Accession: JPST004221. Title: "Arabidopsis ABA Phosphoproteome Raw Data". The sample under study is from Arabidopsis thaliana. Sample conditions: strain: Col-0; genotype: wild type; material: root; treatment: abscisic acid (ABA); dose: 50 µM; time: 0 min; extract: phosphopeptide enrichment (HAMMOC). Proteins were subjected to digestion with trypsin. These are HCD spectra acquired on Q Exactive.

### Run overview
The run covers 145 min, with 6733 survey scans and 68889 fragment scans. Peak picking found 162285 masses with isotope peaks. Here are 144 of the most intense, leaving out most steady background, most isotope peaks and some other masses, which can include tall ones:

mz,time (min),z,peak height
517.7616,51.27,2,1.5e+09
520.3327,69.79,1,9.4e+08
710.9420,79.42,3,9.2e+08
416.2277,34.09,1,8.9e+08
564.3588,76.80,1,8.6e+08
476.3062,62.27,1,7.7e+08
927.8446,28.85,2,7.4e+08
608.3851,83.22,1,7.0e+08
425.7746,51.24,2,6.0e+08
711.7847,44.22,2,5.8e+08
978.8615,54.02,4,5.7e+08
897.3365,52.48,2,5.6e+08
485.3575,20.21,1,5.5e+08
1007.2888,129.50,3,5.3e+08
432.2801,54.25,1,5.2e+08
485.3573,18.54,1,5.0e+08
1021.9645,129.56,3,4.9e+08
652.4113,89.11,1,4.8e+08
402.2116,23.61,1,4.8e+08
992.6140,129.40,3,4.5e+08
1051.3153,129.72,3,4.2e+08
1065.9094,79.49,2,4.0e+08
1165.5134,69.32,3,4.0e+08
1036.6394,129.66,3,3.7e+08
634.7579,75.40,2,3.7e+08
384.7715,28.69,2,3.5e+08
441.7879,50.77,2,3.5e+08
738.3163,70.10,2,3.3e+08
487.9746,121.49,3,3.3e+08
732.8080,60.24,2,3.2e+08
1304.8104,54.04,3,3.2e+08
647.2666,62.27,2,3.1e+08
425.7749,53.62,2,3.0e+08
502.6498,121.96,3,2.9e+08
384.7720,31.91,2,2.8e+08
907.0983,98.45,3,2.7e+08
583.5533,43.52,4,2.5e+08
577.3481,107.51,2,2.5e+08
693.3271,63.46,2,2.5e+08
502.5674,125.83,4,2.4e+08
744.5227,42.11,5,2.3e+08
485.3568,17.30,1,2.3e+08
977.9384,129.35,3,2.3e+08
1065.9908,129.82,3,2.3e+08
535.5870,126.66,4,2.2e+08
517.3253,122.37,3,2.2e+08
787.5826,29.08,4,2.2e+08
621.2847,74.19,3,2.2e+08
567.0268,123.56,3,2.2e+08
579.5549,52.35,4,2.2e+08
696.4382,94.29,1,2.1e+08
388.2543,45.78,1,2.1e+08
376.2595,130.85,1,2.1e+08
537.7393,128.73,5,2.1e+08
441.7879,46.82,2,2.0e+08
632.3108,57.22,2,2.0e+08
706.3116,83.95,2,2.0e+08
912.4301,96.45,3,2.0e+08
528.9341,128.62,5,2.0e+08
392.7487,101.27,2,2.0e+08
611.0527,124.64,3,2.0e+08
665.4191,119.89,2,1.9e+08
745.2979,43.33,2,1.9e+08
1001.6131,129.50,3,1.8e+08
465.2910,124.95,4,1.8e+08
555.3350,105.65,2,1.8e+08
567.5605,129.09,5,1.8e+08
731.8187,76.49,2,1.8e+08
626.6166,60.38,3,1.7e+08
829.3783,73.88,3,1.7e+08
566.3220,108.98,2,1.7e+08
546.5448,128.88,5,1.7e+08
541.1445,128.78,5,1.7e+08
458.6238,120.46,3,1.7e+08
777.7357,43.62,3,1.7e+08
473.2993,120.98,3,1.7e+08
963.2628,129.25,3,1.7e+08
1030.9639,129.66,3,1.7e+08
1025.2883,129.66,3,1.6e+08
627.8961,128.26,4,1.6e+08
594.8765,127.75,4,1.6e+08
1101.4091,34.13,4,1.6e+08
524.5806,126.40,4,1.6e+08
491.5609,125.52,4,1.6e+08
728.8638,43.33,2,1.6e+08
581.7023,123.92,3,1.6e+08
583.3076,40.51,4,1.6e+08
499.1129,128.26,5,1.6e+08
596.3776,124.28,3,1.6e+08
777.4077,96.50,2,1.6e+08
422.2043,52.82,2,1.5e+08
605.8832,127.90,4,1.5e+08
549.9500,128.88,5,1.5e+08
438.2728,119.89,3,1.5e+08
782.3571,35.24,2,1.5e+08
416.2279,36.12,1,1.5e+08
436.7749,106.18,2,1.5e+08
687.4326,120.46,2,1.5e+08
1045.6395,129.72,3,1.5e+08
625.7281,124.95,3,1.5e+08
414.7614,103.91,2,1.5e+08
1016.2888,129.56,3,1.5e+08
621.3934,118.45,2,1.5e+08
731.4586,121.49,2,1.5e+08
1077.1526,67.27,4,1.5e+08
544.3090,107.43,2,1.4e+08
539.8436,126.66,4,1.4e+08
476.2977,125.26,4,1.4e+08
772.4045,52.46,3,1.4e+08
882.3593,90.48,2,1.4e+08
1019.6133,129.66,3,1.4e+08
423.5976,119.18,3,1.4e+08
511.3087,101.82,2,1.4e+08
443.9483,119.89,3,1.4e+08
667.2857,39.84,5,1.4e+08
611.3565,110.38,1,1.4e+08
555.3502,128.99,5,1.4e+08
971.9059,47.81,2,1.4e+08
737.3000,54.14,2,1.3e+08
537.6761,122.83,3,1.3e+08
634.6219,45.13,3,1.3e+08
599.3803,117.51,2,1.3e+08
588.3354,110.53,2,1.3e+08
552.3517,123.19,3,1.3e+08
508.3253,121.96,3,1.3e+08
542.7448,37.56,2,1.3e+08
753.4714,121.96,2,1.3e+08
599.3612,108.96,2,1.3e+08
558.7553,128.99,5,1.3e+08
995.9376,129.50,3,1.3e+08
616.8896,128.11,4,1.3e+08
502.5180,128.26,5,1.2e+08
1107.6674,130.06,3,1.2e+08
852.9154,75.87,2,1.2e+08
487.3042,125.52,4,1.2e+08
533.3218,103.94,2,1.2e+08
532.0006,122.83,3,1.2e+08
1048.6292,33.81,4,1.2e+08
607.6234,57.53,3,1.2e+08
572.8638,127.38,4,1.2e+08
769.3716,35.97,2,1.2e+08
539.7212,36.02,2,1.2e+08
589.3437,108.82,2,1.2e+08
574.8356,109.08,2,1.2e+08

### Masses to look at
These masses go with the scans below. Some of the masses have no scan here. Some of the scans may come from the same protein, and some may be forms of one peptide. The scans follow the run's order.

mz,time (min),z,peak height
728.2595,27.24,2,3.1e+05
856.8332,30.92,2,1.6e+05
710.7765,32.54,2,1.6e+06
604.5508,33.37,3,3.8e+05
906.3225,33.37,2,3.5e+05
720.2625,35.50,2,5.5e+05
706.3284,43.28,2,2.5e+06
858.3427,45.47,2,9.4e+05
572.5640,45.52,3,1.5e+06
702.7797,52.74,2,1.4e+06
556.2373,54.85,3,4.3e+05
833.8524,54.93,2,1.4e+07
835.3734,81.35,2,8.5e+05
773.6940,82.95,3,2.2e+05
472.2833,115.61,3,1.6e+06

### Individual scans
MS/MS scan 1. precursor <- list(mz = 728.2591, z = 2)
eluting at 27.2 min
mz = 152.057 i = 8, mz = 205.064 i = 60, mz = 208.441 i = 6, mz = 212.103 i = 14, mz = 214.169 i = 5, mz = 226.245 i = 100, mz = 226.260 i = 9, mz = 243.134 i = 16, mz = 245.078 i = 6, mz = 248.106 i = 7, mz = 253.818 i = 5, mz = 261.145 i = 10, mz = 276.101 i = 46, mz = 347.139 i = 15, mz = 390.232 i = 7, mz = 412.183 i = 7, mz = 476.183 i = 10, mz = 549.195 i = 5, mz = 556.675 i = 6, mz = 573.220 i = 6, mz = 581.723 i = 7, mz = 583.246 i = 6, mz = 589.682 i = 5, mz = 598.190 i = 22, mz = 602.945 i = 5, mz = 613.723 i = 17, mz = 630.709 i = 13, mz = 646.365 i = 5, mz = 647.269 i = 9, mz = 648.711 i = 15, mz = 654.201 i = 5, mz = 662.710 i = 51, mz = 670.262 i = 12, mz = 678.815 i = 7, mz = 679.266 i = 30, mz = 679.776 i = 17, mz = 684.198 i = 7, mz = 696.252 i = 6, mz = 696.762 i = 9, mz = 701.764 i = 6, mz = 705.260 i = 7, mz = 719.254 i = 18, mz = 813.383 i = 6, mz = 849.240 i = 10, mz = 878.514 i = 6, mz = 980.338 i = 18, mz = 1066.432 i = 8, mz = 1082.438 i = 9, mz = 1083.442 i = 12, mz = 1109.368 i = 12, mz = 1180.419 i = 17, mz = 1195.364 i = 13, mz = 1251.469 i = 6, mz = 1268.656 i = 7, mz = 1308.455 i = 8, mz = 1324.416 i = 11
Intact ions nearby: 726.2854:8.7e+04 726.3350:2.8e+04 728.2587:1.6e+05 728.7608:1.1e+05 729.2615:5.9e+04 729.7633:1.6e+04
Interpretation: M(ox)GAAEGNHS(ph)EDEI
Match probability: 99%
From: Enhanced disease resistance-like protein (DUF1336) (At5g25010, Q3E7D9)
Fragment annotation: b2 at 205.064, b3-CH4SO at 212.103, y2-H2O at 243.134, internal ED at 245.078, a3 at 248.106, y2 at 261.145, b3 at 276.101, b4 at 347.139, b5-CH4SO at 412.183, b5 at 476.183, b11-H3PO4^2 at 549.195, b7-CH4SO at 583.246, b11-NH3^2 at 589.682, b11^2 at 598.190, b12-H3PO4^2 at 613.723, y5-H2O at 654.201, b12^2 at 662.710, p-H3PO4^2 at 679.266, p-H2O^2 at 719.254, y8 at 980.338, y10-H3PO4 at 1082.438, y10-H3PO4 isotope at 1083.442, y9 at 1109.368, y10 at 1180.419, b11 at 1195.364, b12 at 1324.416

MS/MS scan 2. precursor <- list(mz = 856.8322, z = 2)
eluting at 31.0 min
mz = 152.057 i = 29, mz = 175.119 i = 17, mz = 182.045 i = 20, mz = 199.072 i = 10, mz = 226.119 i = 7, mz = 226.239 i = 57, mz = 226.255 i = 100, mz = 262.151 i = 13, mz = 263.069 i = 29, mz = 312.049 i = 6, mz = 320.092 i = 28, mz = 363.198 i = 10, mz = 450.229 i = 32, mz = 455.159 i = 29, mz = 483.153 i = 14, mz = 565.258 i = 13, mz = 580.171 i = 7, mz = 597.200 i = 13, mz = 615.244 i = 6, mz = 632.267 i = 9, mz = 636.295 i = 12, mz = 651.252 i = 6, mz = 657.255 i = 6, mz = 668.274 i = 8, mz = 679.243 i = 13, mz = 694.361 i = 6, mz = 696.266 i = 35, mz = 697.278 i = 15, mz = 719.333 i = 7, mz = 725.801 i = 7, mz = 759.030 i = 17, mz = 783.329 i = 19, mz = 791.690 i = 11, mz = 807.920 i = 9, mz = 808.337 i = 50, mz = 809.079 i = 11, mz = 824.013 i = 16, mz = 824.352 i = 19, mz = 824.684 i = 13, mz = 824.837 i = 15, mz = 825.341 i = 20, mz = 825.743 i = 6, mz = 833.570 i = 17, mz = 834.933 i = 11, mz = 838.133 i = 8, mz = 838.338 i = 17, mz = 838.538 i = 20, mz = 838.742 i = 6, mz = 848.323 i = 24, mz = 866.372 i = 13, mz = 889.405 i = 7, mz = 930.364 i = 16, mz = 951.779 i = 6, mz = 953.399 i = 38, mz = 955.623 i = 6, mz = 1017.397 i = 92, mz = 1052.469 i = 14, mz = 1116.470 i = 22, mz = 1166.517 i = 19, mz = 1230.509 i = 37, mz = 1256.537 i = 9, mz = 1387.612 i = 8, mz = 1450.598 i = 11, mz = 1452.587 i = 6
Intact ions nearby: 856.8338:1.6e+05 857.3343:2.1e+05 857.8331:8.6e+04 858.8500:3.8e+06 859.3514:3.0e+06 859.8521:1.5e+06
Interpretation: DM(ox)GYNVSMM(diox)ADSTSR
Match probability: 45%
Lower-ranked matches: DM(ox)GYNVSM(diox)MADSTSR (confidence 40%)
Too few site-determining ions to place the modification firmly.
From: V-type proton ATPase catalytic subunit A (VHA-A, O23654)
Fragment annotation (first sequence): y1 at 175.119, b2-CH4SO at 199.072, y2 at 262.151, b2 at 263.069, b3 at 320.092, y3 at 363.198, y4 at 450.229, a4 at 455.159, b4 at 483.153, y5 at 565.258, b5-NH3 at 580.171, b5 at 597.200, b6-CH4SO at 632.267, y6 at 636.295, a6 at 668.274, b6-NH3 at 679.243, b6 at 696.266, y13^2 at 725.801, p-CH4SO^2 at 824.837, p-CH4SO^2 isotope at 825.341, p-NH3^2 at 848.323, y8 at 930.364, y9 at 1017.397, y10 at 1116.470, y11 at 1230.509, y13 at 1450.598

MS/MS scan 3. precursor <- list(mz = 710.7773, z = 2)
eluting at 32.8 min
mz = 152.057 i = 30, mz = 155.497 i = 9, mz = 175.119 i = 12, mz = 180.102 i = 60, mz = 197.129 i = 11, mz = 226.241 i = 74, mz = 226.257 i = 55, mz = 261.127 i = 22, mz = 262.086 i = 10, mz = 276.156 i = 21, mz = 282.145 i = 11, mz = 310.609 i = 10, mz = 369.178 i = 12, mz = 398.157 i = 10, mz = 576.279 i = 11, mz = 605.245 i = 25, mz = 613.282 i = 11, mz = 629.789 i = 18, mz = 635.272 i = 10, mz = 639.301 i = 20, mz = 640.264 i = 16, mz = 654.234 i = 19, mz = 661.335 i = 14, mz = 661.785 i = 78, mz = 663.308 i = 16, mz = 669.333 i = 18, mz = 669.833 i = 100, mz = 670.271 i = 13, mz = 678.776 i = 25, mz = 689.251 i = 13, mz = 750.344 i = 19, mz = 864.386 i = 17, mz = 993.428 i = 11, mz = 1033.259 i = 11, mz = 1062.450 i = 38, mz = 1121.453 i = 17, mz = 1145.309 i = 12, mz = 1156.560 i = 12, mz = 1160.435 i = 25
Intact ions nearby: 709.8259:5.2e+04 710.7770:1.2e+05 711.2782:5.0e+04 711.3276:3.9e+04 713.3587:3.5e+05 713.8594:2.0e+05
Interpretation: LM(ox)S(ph)ENSSGGWEK
Match probability: 99%
From: Probable thiol methyltransferase 2 (HOL3, Q6AWU6)
Fragment annotation: b2-CH4SO at 197.129, b2 at 261.127, y2 at 276.156, y5 at 576.279, y11-H3PO4^2 at 605.245, y11^2 at 654.234, p-H3PO4^2 at 661.785, y6 at 663.308, p-CH4SO^2 at 678.776, y7 at 750.344, y8 at 864.386, y9 at 993.428, y10-H3PO4 at 1062.450, y10 at 1160.435

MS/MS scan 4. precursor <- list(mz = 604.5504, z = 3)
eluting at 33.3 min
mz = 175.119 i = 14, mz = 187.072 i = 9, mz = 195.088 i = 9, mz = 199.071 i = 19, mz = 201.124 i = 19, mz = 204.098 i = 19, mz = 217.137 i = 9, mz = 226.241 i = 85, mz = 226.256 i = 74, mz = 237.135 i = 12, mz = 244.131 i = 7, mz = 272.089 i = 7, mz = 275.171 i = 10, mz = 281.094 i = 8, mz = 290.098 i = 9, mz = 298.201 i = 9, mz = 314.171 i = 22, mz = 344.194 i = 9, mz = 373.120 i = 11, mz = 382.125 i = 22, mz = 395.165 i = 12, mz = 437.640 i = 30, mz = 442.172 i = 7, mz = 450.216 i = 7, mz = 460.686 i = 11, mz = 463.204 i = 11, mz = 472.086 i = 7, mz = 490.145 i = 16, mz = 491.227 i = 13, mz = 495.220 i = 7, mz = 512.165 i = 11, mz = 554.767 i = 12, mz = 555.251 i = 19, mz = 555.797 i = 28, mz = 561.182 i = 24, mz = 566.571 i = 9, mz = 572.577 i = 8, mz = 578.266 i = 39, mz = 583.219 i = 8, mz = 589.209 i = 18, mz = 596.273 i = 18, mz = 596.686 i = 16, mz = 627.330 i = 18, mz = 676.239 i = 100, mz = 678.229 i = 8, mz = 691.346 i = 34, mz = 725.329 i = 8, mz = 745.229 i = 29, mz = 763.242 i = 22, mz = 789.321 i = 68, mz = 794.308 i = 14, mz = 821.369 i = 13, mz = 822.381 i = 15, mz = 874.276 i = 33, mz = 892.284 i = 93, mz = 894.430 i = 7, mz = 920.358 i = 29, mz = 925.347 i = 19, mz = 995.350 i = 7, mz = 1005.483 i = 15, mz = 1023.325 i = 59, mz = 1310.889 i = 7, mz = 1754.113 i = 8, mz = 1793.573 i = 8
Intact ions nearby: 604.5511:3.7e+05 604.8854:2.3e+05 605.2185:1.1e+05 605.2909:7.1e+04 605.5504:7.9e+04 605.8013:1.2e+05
Interpretation: HGS(ph)AGADSEMLSM(ox)S(ph)QK
Match probability: 99%
From: Phospholipid-transporting ATPase 1 (ALA1, P98204)
Fragment annotation: internal AD at 187.072, b2 at 195.088, internal LS at 201.124, b6-H2O^2 at 272.089, y2 at 275.171, b6^2 at 281.094, y3-H3PO4 at 344.194, b8-H2O^2 at 373.120, b8^2 at 382.125, y6^2 at 395.165, b9-H2O^2 at 437.640, y3 at 442.172, y7^2 at 460.686, b6-H3PO4 at 463.204, b5 at 490.145, y4-H3PO4 at 491.227, b10^2 at 512.165, b6 at 561.182, y5-H3PO4 at 578.266, p-CH4SO^3 at 583.219, y4 at 589.209, y5 at 676.239, y6-H3PO4 at 691.346, y6-CH4SO at 725.329, b8-H2O at 745.229, b8 at 763.242, y6 at 789.321, b9-H3PO4 at 794.308, y7-H3PO4 at 822.381, b9-H2O at 874.276, b9 at 892.284, y7 at 920.358, b10-H3PO4 at 925.347, b10 at 1023.325

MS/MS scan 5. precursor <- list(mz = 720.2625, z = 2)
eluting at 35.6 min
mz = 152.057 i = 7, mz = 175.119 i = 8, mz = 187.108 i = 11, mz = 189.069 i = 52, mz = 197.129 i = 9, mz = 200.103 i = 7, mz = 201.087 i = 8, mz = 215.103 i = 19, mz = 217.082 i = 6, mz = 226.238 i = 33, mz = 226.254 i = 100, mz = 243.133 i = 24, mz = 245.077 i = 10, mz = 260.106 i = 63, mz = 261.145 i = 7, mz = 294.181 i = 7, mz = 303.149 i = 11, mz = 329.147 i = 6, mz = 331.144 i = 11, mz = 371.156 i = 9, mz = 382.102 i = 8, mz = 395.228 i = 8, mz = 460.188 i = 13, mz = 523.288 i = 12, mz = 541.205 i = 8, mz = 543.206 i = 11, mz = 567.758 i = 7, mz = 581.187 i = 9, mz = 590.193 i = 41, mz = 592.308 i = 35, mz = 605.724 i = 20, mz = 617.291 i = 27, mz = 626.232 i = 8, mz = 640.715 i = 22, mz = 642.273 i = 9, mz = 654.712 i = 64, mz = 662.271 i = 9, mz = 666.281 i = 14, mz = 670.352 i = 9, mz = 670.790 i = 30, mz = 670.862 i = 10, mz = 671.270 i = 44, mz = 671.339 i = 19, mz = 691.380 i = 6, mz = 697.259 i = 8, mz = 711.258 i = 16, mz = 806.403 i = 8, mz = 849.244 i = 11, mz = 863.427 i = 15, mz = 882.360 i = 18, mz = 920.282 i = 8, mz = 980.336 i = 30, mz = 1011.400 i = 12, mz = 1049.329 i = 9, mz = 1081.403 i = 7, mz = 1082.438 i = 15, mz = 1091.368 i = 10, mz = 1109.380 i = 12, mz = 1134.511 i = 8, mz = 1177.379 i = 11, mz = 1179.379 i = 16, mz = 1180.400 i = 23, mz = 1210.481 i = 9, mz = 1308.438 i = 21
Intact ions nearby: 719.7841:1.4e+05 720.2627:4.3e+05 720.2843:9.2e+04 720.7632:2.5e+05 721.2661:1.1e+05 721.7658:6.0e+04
Relative to scan 1, the neutral mass is about 15.99 Da lighter. The peaks in common include that scan's y2, y8 and y9. Shifted by that mass: scan 1's b2 to 189.069, b3 to 260.106, b4 to 331.144, b5 to 460.188, b11 to 1179.379.
Interpretation: MGAAEGNHS(ph)EDEI
Match probability: 99%
From: Enhanced disease resistance-like protein (DUF1336) (At5g25010, Q3E7D9)
Fragment annotation: b2 at 189.069, internal GAA at 200.103, internal AE at 201.087, internal ED-CO at 217.082, y2-H2O at 243.133, internal ED at 245.077, b3 at 260.106, y2 at 261.145, a4 at 303.149, internal GAAE at 329.147, b4 at 331.144, b5 at 460.188, b11-H3PO4^2 at 541.205, b11-H2O^2 at 581.187, b11^2 at 590.193, b12-H3PO4^2 at 605.724, y11^2 at 626.232, b12^2 at 654.712, p-H3PO4^2 at 671.270, p-H2O^2 at 711.258, y8-H3PO4 at 882.360, y8 at 980.336, y9-H3PO4 at 1011.400, b11-H3PO4 at 1081.403, y10-H3PO4 at 1082.438, y9-H2O at 1091.368, y9 at 1109.380, b11 at 1179.379

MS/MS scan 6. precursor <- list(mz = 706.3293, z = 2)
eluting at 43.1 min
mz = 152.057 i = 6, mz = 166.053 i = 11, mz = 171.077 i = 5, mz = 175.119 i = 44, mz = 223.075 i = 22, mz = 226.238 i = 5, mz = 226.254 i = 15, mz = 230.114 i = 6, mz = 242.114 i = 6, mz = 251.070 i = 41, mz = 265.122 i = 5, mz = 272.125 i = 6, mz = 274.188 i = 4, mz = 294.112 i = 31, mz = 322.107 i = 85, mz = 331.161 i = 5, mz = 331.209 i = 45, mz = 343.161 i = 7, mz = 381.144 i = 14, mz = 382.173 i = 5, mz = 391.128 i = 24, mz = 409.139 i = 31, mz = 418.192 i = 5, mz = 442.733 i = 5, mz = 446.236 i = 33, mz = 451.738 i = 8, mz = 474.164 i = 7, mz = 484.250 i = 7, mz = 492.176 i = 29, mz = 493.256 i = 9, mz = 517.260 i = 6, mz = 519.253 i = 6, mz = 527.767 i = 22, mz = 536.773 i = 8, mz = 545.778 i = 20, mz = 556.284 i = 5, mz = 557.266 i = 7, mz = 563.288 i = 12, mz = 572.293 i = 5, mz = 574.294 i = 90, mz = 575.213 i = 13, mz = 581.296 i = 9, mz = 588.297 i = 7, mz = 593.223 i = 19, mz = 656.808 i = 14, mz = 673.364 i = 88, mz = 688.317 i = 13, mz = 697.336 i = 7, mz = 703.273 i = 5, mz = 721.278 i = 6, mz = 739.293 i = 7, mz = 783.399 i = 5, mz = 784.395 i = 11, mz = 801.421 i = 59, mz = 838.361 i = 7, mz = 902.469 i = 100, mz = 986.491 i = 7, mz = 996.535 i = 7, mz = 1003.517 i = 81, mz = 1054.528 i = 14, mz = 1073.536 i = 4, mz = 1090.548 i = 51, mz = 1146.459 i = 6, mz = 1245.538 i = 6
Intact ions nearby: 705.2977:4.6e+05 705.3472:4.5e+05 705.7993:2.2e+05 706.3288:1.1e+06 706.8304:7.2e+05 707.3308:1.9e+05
Interpretation: C(triox)VASTTQVQDGVR
Match probability: 85%
From: Phosphoserine aminotransferase 1, chloroplastic (PSAT1, Q96255)
Fragment annotation: y1 at 175.119, a2 at 223.075, internal TQ at 230.114, b2 at 251.070, internal DGV at 272.125, y2 at 274.188, a3 at 294.112, b3 at 322.107, internal TTQ at 331.161, y3 at 331.209, internal VQD at 343.161, a4 at 381.144, b4-H2O at 391.128, b4 at 409.139, internal STTQ at 418.192, y8-H2O^2 at 442.733, y4 at 446.236, y8^2 at 451.738, b5-H2O at 492.176, y9-H2O^2 at 493.256, y10-H2O^2 at 536.773, y10^2 at 545.778, y5-H2O at 556.284, y5-NH3 at 557.266, y11-H2O^2 at 572.293, y5 at 574.294, y11^2 at 581.296, b6-H2O at 593.223, y6 at 673.364, b7-H2O at 721.278, b7 at 739.293, y7-NH3 at 784.395, y7 at 801.421, b8 at 838.361, y8 at 902.469, y9-NH3 at 986.491, y9 at 1003.517, y10 at 1090.548

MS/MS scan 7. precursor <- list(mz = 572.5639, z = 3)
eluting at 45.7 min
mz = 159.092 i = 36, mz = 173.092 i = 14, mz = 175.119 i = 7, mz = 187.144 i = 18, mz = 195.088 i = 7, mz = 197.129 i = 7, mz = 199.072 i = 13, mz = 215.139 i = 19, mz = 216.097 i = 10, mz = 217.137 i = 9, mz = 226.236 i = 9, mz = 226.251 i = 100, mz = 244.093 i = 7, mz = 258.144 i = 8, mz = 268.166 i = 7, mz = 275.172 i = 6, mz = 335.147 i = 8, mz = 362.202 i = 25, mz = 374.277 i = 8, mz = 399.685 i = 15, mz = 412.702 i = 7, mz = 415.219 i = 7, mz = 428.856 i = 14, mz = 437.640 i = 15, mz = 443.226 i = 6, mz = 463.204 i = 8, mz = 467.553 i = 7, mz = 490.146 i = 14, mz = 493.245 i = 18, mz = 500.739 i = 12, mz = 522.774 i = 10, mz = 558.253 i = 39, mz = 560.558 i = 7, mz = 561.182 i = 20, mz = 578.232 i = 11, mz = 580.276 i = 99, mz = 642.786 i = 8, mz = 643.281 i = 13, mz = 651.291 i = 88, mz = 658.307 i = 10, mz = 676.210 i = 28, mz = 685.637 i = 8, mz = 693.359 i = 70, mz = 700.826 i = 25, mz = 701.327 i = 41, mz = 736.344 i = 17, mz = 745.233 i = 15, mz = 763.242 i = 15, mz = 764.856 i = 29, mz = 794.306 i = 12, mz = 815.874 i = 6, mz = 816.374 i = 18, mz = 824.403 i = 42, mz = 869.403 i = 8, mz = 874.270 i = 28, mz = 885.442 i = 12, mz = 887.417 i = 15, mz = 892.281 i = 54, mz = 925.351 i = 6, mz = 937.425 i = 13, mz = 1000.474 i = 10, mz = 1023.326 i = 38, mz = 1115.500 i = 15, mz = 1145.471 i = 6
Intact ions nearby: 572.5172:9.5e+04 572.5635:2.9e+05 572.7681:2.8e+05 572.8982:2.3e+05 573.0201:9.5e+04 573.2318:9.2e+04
Compared with scan 4, the neutral mass is about 95.96 Da lighter. Recurring here: scan 4's b2, b5, b6, b8, b9, b10 and y2. Moved by the same mass, divided by the ion's charge: scan 4's y4 to 493.245, y5 to 580.276, y6 to 693.359, y7 to 824.403, y7^2 to 412.702.
Interpretation: HGS(ph)AGADSEMLSMSQK
Match probability: 99%
From: Phospholipid-transporting ATPase 1 (ALA1, P98204)
Fragment annotation: y3-NH3^2 at 173.092, b2 at 195.088, internal SQ at 216.097, internal GAD at 244.093, y2-NH3 at 258.144, y2 at 275.172, b4-H3PO4 at 335.147, y3 at 362.202, y7^2 at 412.702, b9-H2O^2 at 437.640, b6-H3PO4 at 463.204, b5 at 490.146, y4 at 493.245, b6 at 561.182, b7-H3PO4 at 578.232, y5 at 580.276, b7 at 676.210, y6 at 693.359, b8-H2O at 745.233, b8 at 763.242, b9-H3PO4 at 794.306, y7 at 824.403, b9-H2O at 874.270, b9 at 892.281, b10-H3PO4 at 925.351, b10 at 1023.326
Likely interfering peptide: LTAEGGETGAVWDDGSHDDVKK, charge 4, m/z 572.52; its peaks: b2 at 215.139, y3 at 374.277, b4 at 415.219, b7 at 658.307, b9 at 816.374, y8 at 885.442, b10 at 887.417, y9 at 1000.474, y10 at 1115.500

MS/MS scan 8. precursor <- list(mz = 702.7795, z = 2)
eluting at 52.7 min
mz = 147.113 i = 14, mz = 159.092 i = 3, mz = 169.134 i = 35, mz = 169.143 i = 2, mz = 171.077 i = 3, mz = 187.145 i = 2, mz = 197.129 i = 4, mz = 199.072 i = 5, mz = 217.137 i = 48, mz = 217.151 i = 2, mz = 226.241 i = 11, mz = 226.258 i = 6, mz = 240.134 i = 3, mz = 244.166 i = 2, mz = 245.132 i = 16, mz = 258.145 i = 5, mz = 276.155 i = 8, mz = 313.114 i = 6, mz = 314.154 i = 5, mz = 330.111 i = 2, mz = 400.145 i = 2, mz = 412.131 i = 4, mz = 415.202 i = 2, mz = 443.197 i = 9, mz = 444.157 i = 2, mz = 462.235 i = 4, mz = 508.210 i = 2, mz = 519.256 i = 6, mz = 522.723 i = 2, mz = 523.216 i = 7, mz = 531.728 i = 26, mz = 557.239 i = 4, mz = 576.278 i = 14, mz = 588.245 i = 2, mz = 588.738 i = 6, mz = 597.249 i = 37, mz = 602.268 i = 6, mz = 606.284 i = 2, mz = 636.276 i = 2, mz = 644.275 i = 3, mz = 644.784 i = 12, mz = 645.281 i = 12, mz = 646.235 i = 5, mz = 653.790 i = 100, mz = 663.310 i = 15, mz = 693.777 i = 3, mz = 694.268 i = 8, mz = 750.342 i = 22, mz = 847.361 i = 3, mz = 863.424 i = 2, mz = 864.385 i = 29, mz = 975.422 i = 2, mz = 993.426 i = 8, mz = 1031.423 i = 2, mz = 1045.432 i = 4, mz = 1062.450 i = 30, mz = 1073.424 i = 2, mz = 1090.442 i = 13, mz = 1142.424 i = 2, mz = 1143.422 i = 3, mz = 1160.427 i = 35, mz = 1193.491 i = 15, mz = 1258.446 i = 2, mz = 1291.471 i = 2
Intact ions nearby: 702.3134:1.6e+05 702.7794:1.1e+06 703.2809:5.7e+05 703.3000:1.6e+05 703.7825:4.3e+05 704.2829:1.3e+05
Relative to scan 3, this peptide measures about 16.00 Da lighter. Shared peaks include scan 3's y2, y5, y6, y7, y8, y9 and y10. Moved by the same mass, divided by the ion's charge: scan 3's b2 to 245.132, y11^2 to 646.235.
Interpretation: LMS(ph)ENSSGGWEK
Match probability: 99%
From: Probable thiol methyltransferase 2 (HOL3, Q6AWU6)
Fragment annotation: y1 at 147.113, immonium W at 159.092, a2 at 217.137, b2 at 245.132, y2-H2O at 258.145, y2 at 276.155, b3-H3PO4 at 314.154, b3 at 412.131, b4-H3PO4 at 443.197, y3 at 462.235, y4 at 519.256, y10-H3PO4^2 at 531.728, b5-H3PO4 at 557.239, y5 at 576.278, y11-H3PO4^2 at 597.249, b6-H3PO4 at 644.275, y11^2 at 646.235, p-H3PO4^2 at 653.790, y6 at 663.310, p-H2O^2 at 693.777, p-NH3^2 at 694.268, y7 at 750.342, y8-NH3 at 847.361, y8 at 864.385, y9-H2O at 975.422, y9 at 993.426, b10-H3PO4 at 1031.423, y10-H3PO4 at 1062.450, y10-H2O at 1142.424, y10 at 1160.427, y11-H3PO4 at 1193.491, b11 at 1258.446, y11 at 1291.471

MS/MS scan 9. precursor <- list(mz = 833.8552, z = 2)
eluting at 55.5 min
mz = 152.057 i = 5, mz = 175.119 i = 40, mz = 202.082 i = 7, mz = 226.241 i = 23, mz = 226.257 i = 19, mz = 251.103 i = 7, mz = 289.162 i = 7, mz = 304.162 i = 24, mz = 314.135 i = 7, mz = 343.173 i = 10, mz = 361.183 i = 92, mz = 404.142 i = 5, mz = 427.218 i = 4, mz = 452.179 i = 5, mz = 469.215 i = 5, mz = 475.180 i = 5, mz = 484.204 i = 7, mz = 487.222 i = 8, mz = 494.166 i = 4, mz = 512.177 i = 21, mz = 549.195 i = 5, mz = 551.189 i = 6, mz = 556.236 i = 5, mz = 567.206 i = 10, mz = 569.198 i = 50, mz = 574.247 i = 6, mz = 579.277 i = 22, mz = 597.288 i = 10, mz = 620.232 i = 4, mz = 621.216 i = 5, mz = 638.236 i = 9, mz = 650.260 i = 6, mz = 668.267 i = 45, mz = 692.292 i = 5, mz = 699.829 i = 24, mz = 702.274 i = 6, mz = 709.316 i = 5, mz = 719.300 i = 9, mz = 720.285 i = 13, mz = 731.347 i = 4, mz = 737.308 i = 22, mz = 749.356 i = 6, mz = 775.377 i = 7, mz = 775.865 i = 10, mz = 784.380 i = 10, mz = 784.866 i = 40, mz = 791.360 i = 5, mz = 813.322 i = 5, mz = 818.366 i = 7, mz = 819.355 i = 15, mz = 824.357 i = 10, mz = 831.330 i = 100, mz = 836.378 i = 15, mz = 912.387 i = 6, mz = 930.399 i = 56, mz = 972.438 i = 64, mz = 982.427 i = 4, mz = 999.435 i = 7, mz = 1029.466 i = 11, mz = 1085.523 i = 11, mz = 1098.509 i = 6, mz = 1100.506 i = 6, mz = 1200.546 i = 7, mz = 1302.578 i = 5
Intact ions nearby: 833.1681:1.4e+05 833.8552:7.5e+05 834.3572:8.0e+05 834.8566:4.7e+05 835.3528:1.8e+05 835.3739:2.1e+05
Interpretation: YSNSDAVVYVGC(triox)GER
Match probability: 90%
From: V-type proton ATPase catalytic subunit A (VHA-A, O23654)
Fragment annotation: y1 at 175.119, internal SN at 202.082, b2 at 251.103, y2 at 304.162, y3-H2O at 343.173, y3 at 361.183, internal SNSD at 404.142, b4 at 452.179, y4-H2O at 494.166, y4 at 512.177, b5-H2O at 549.195, y5-H2O at 551.189, b5 at 567.206, y5 at 569.198, b6-H2O at 620.232, b6-NH3 at 621.216, b6 at 638.236, y6-H2O at 650.260, y6 at 668.267, a7 at 709.316, b7-H2O at 719.300, b7-NH3 at 720.285, b7 at 737.308, y7-H2O at 813.322, b8-H2O at 818.366, b8-NH3 at 819.355, y7 at 831.330, b8 at 836.378, y8-H2O at 912.387, y8 at 930.399, b9 at 999.435, y9 at 1029.466, b10 at 1098.509, y10 at 1100.506

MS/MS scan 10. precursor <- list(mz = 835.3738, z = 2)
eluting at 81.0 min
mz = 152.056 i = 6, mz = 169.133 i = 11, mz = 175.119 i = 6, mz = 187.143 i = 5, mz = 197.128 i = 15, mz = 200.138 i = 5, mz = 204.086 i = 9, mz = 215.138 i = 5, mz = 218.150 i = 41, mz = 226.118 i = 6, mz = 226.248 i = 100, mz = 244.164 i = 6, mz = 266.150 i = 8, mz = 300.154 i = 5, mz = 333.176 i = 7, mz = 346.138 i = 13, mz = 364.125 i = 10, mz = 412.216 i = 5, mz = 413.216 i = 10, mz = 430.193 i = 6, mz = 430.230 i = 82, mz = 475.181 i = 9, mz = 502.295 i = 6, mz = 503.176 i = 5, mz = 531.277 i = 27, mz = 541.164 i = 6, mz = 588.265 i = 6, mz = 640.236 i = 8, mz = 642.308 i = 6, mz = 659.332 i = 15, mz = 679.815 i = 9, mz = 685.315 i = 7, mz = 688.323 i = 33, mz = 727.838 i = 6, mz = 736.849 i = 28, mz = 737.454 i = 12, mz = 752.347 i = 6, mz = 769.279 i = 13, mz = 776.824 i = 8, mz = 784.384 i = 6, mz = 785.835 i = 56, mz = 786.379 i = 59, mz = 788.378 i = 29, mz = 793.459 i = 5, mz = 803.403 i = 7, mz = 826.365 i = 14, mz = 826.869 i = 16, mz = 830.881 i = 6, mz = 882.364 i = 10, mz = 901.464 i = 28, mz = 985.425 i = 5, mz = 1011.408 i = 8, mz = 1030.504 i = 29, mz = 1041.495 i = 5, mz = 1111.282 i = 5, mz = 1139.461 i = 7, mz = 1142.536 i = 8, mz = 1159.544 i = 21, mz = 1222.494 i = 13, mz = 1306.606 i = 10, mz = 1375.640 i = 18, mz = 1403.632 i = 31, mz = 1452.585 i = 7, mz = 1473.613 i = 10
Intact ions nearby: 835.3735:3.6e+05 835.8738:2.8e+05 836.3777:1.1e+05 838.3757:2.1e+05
Interpretation: VPS(ph)FEELEQTPDAK
Match probability: 99%
From: Phosphoserine aminotransferase 1, chloroplastic (PSAT1, Q96255)
Fragment annotation: a2 at 169.133, b2 at 197.128, y2-H2O at 200.138, y2 at 218.150, b3-H3PO4 at 266.150, y3 at 333.176, b3 at 364.125, y4-H2O at 412.216, b4-H3PO4 at 413.216, y4 at 430.230, y5 at 531.277, b5 at 640.236, y6-NH3 at 642.308, y6 at 659.332, y12-H3PO4^2 at 688.323, y13-H3PO4^2 at 736.849, b6 at 769.279, y13-H2O^2 at 776.824, b7-H3PO4 at 784.384, y13^2 at 785.835, p-H3PO4^2 at 786.379, y7 at 788.378, p-H2O^2 at 826.365, p-H2O^2 isotope at 826.869, b7 at 882.364, y8 at 901.464, b8 at 1011.408, y9 at 1030.504, b9-H3PO4 at 1041.495, b9 at 1139.461, b10-H3PO4 at 1142.536, y10 at 1159.544, b10-H2O at 1222.494, y11 at 1306.606, y12-H3PO4 at 1375.640, b12 at 1452.585, y12 at 1473.613

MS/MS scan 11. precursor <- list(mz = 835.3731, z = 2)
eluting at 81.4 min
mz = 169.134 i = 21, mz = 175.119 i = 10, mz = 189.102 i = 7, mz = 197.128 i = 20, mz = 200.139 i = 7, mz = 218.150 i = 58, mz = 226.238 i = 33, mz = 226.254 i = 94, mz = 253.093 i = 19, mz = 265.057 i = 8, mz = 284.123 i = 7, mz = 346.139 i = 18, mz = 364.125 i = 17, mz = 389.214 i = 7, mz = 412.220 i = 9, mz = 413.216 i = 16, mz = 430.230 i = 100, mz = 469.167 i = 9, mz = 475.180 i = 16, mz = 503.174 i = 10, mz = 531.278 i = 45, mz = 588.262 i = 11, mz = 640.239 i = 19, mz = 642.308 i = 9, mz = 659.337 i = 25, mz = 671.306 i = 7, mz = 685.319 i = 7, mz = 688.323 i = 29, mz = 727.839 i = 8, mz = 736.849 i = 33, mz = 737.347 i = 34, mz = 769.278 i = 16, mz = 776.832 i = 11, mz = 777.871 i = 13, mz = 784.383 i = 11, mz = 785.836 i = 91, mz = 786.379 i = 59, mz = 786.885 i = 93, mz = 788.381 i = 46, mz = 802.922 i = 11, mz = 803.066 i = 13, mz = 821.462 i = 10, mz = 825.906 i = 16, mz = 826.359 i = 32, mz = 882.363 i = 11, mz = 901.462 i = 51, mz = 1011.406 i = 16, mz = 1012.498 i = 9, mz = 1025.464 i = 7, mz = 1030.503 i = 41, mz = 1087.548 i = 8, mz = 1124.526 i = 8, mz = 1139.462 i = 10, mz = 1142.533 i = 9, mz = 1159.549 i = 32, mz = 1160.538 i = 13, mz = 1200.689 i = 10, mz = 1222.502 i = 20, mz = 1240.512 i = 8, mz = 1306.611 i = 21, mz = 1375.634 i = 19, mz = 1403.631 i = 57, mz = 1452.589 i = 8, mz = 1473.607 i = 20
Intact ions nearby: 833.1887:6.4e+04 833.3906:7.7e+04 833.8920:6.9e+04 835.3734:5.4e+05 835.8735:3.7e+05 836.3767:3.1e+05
Same precursor as scan 10 and at about the same time. Shared peaks include that scan's y6, y7, y8, y9, y10, y11, y12 and y13^2.
Interpretation: VPS(ph)FEELEQTPDAK
Match probability: 99%
From: Phosphoserine aminotransferase 1, chloroplastic (PSAT1, Q96255)
Fragment annotation: a2 at 169.134, b2 at 197.128, y2-H2O at 200.139, y2 at 218.150, internal PS(ph) at 265.057, internal PDA at 284.123, b3 at 364.125, y4-H2O at 412.220, b4-H3PO4 at 413.216, y4 at 430.230, y5 at 531.278, b5 at 640.239, y6-NH3 at 642.308, y6 at 659.337, b6-H3PO4 at 671.306, y12-H3PO4^2 at 688.323, y13-H3PO4^2 at 736.849, y13-H3PO4^2 isotope at 737.347, b6 at 769.278, y13-H2O^2 at 776.832, b7-H3PO4 at 784.383, y13^2 at 785.836, p-H3PO4^2 at 786.379, p-H3PO4^2 isotope at 786.885, y7 at 788.381, p-H2O^2 at 826.359, b7 at 882.363, y8 at 901.462, b8 at 1011.406, y9-H2O at 1012.498, y9 at 1030.503, b9 at 1139.462, b10-H3PO4 at 1142.533, y10 at 1159.549, b10-H2O at 1222.502, b10 at 1240.512, y11 at 1306.611, y12-H3PO4 at 1375.634, b12 at 1452.589, y12 at 1473.607

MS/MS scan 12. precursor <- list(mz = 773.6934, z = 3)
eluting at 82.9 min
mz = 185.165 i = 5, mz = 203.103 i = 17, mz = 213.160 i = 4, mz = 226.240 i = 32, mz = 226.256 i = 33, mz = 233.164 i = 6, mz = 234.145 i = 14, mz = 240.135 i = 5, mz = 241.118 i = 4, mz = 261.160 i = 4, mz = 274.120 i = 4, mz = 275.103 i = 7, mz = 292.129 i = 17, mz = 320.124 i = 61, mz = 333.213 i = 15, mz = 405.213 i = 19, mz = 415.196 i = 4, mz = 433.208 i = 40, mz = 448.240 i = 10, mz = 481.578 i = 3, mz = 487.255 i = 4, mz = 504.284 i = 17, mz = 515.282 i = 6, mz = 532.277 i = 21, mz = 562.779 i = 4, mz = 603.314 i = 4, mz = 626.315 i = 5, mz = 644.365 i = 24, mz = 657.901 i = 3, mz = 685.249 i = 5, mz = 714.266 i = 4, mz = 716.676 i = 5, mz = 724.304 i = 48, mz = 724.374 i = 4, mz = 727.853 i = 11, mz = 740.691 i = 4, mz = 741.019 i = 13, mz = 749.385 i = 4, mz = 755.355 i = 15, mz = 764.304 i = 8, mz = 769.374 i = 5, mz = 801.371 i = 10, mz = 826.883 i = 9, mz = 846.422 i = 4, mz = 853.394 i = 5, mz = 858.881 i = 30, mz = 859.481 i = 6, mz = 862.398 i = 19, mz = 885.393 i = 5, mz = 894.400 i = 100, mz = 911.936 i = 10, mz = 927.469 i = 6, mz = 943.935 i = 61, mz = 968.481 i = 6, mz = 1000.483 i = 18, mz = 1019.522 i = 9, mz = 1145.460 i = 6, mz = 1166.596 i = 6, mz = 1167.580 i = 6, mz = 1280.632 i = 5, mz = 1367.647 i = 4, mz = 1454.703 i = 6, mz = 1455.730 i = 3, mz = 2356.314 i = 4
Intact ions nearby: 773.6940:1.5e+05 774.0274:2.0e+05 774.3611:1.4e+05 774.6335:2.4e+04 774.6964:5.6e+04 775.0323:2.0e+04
Interpretation: N(deam)GFLVADM(ox)SSNFC(cam)SKPVDVSK
Match probability: 95%
From: Phosphoserine aminotransferase 1, chloroplastic (PSAT1, Q96255)
Fragment annotation: internal LV-CO at 185.165, internal LV at 213.160, internal FL-CO at 233.164, y2 at 234.145, internal FL at 261.160, a3 at 292.129, b3 at 320.124, y3 at 333.213, a4 at 405.213, b4-H2O at 415.196, b4 at 433.208, y4 at 448.240, a5 at 504.284, b5 at 532.277, b6 at 603.314, y6 at 644.365, y13^2 at 727.853, y14-CH4SO^2 at 769.374, y14^2 at 801.371, y15-CH4SO^2 at 826.883, y15^2 at 858.881, y8 at 859.481, y16-CH4SO^2 at 862.398, y16-H2O^2 at 885.393, y16^2 at 894.400, y17-CH4SO^2 at 911.936, y17^2 at 943.935, y18-CH4SO^2 at 968.481, y18^2 at 1000.483, y9 at 1019.522, y10 at 1166.596, y11 at 1280.632, y13 at 1454.703

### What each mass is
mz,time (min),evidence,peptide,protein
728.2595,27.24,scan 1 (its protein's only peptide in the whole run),M(ox)GAAEGNHS(ph)EDEI,Enhanced disease resistance-like protein (DUF1336) (Q3E7D9) (rests on one peptide)
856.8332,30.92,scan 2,DM(ox)GYNVSMM(diox)ADSTSR (site uncertain),VHA-A
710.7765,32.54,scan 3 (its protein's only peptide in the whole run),LM(ox)S(ph)ENSSGGWEK,HOL3 (rests on one peptide)
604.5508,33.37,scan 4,HGS(ph)AGADSEMLSM(ox)S(ph)QK,ALA1
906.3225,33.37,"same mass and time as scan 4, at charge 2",HGS(ph)AGADSEMLSM(ox)S(ph)QK,ALA1
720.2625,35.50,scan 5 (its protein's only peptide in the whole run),MGAAEGNHS(ph)EDEI,Enhanced disease resistance-like protein (DUF1336) (Q3E7D9) (rests on one peptide)
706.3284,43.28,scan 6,C(triox)VASTTQVQDGVR,PSAT1
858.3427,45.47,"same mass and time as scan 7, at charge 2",HGS(ph)AGADSEMLSMSQK,ALA1
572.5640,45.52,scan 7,HGS(ph)AGADSEMLSMSQK,ALA1
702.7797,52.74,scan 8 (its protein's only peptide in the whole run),LMS(ph)ENSSGGWEK,HOL3 (rests on one peptide)
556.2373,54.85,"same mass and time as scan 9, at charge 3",YSNSDAVVYVGC(triox)GER,VHA-A
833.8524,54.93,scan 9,YSNSDAVVYVGC(triox)GER,VHA-A
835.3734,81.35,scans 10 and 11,VPS(ph)FEELEQTPDAK,PSAT1
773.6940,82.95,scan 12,N(deam)GFLVADM(ox)SSNFC(cam)SKPVDVSK,PSAT1
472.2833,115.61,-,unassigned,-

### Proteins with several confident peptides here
- Scans 2 and 9: 2 peptides of V-type proton ATPase catalytic subunit A (VHA-A, O23654). These scans cover residues 268-282 and 342-356 of its 623 residues.
- Scans 6, 10, 11 and 12: 3 peptides of Phosphoserine aminotransferase 1, chloroplastic (PSAT1, Q96255). These scans cover residues 51-63, 199-212 and 235-255 of its 430 residues.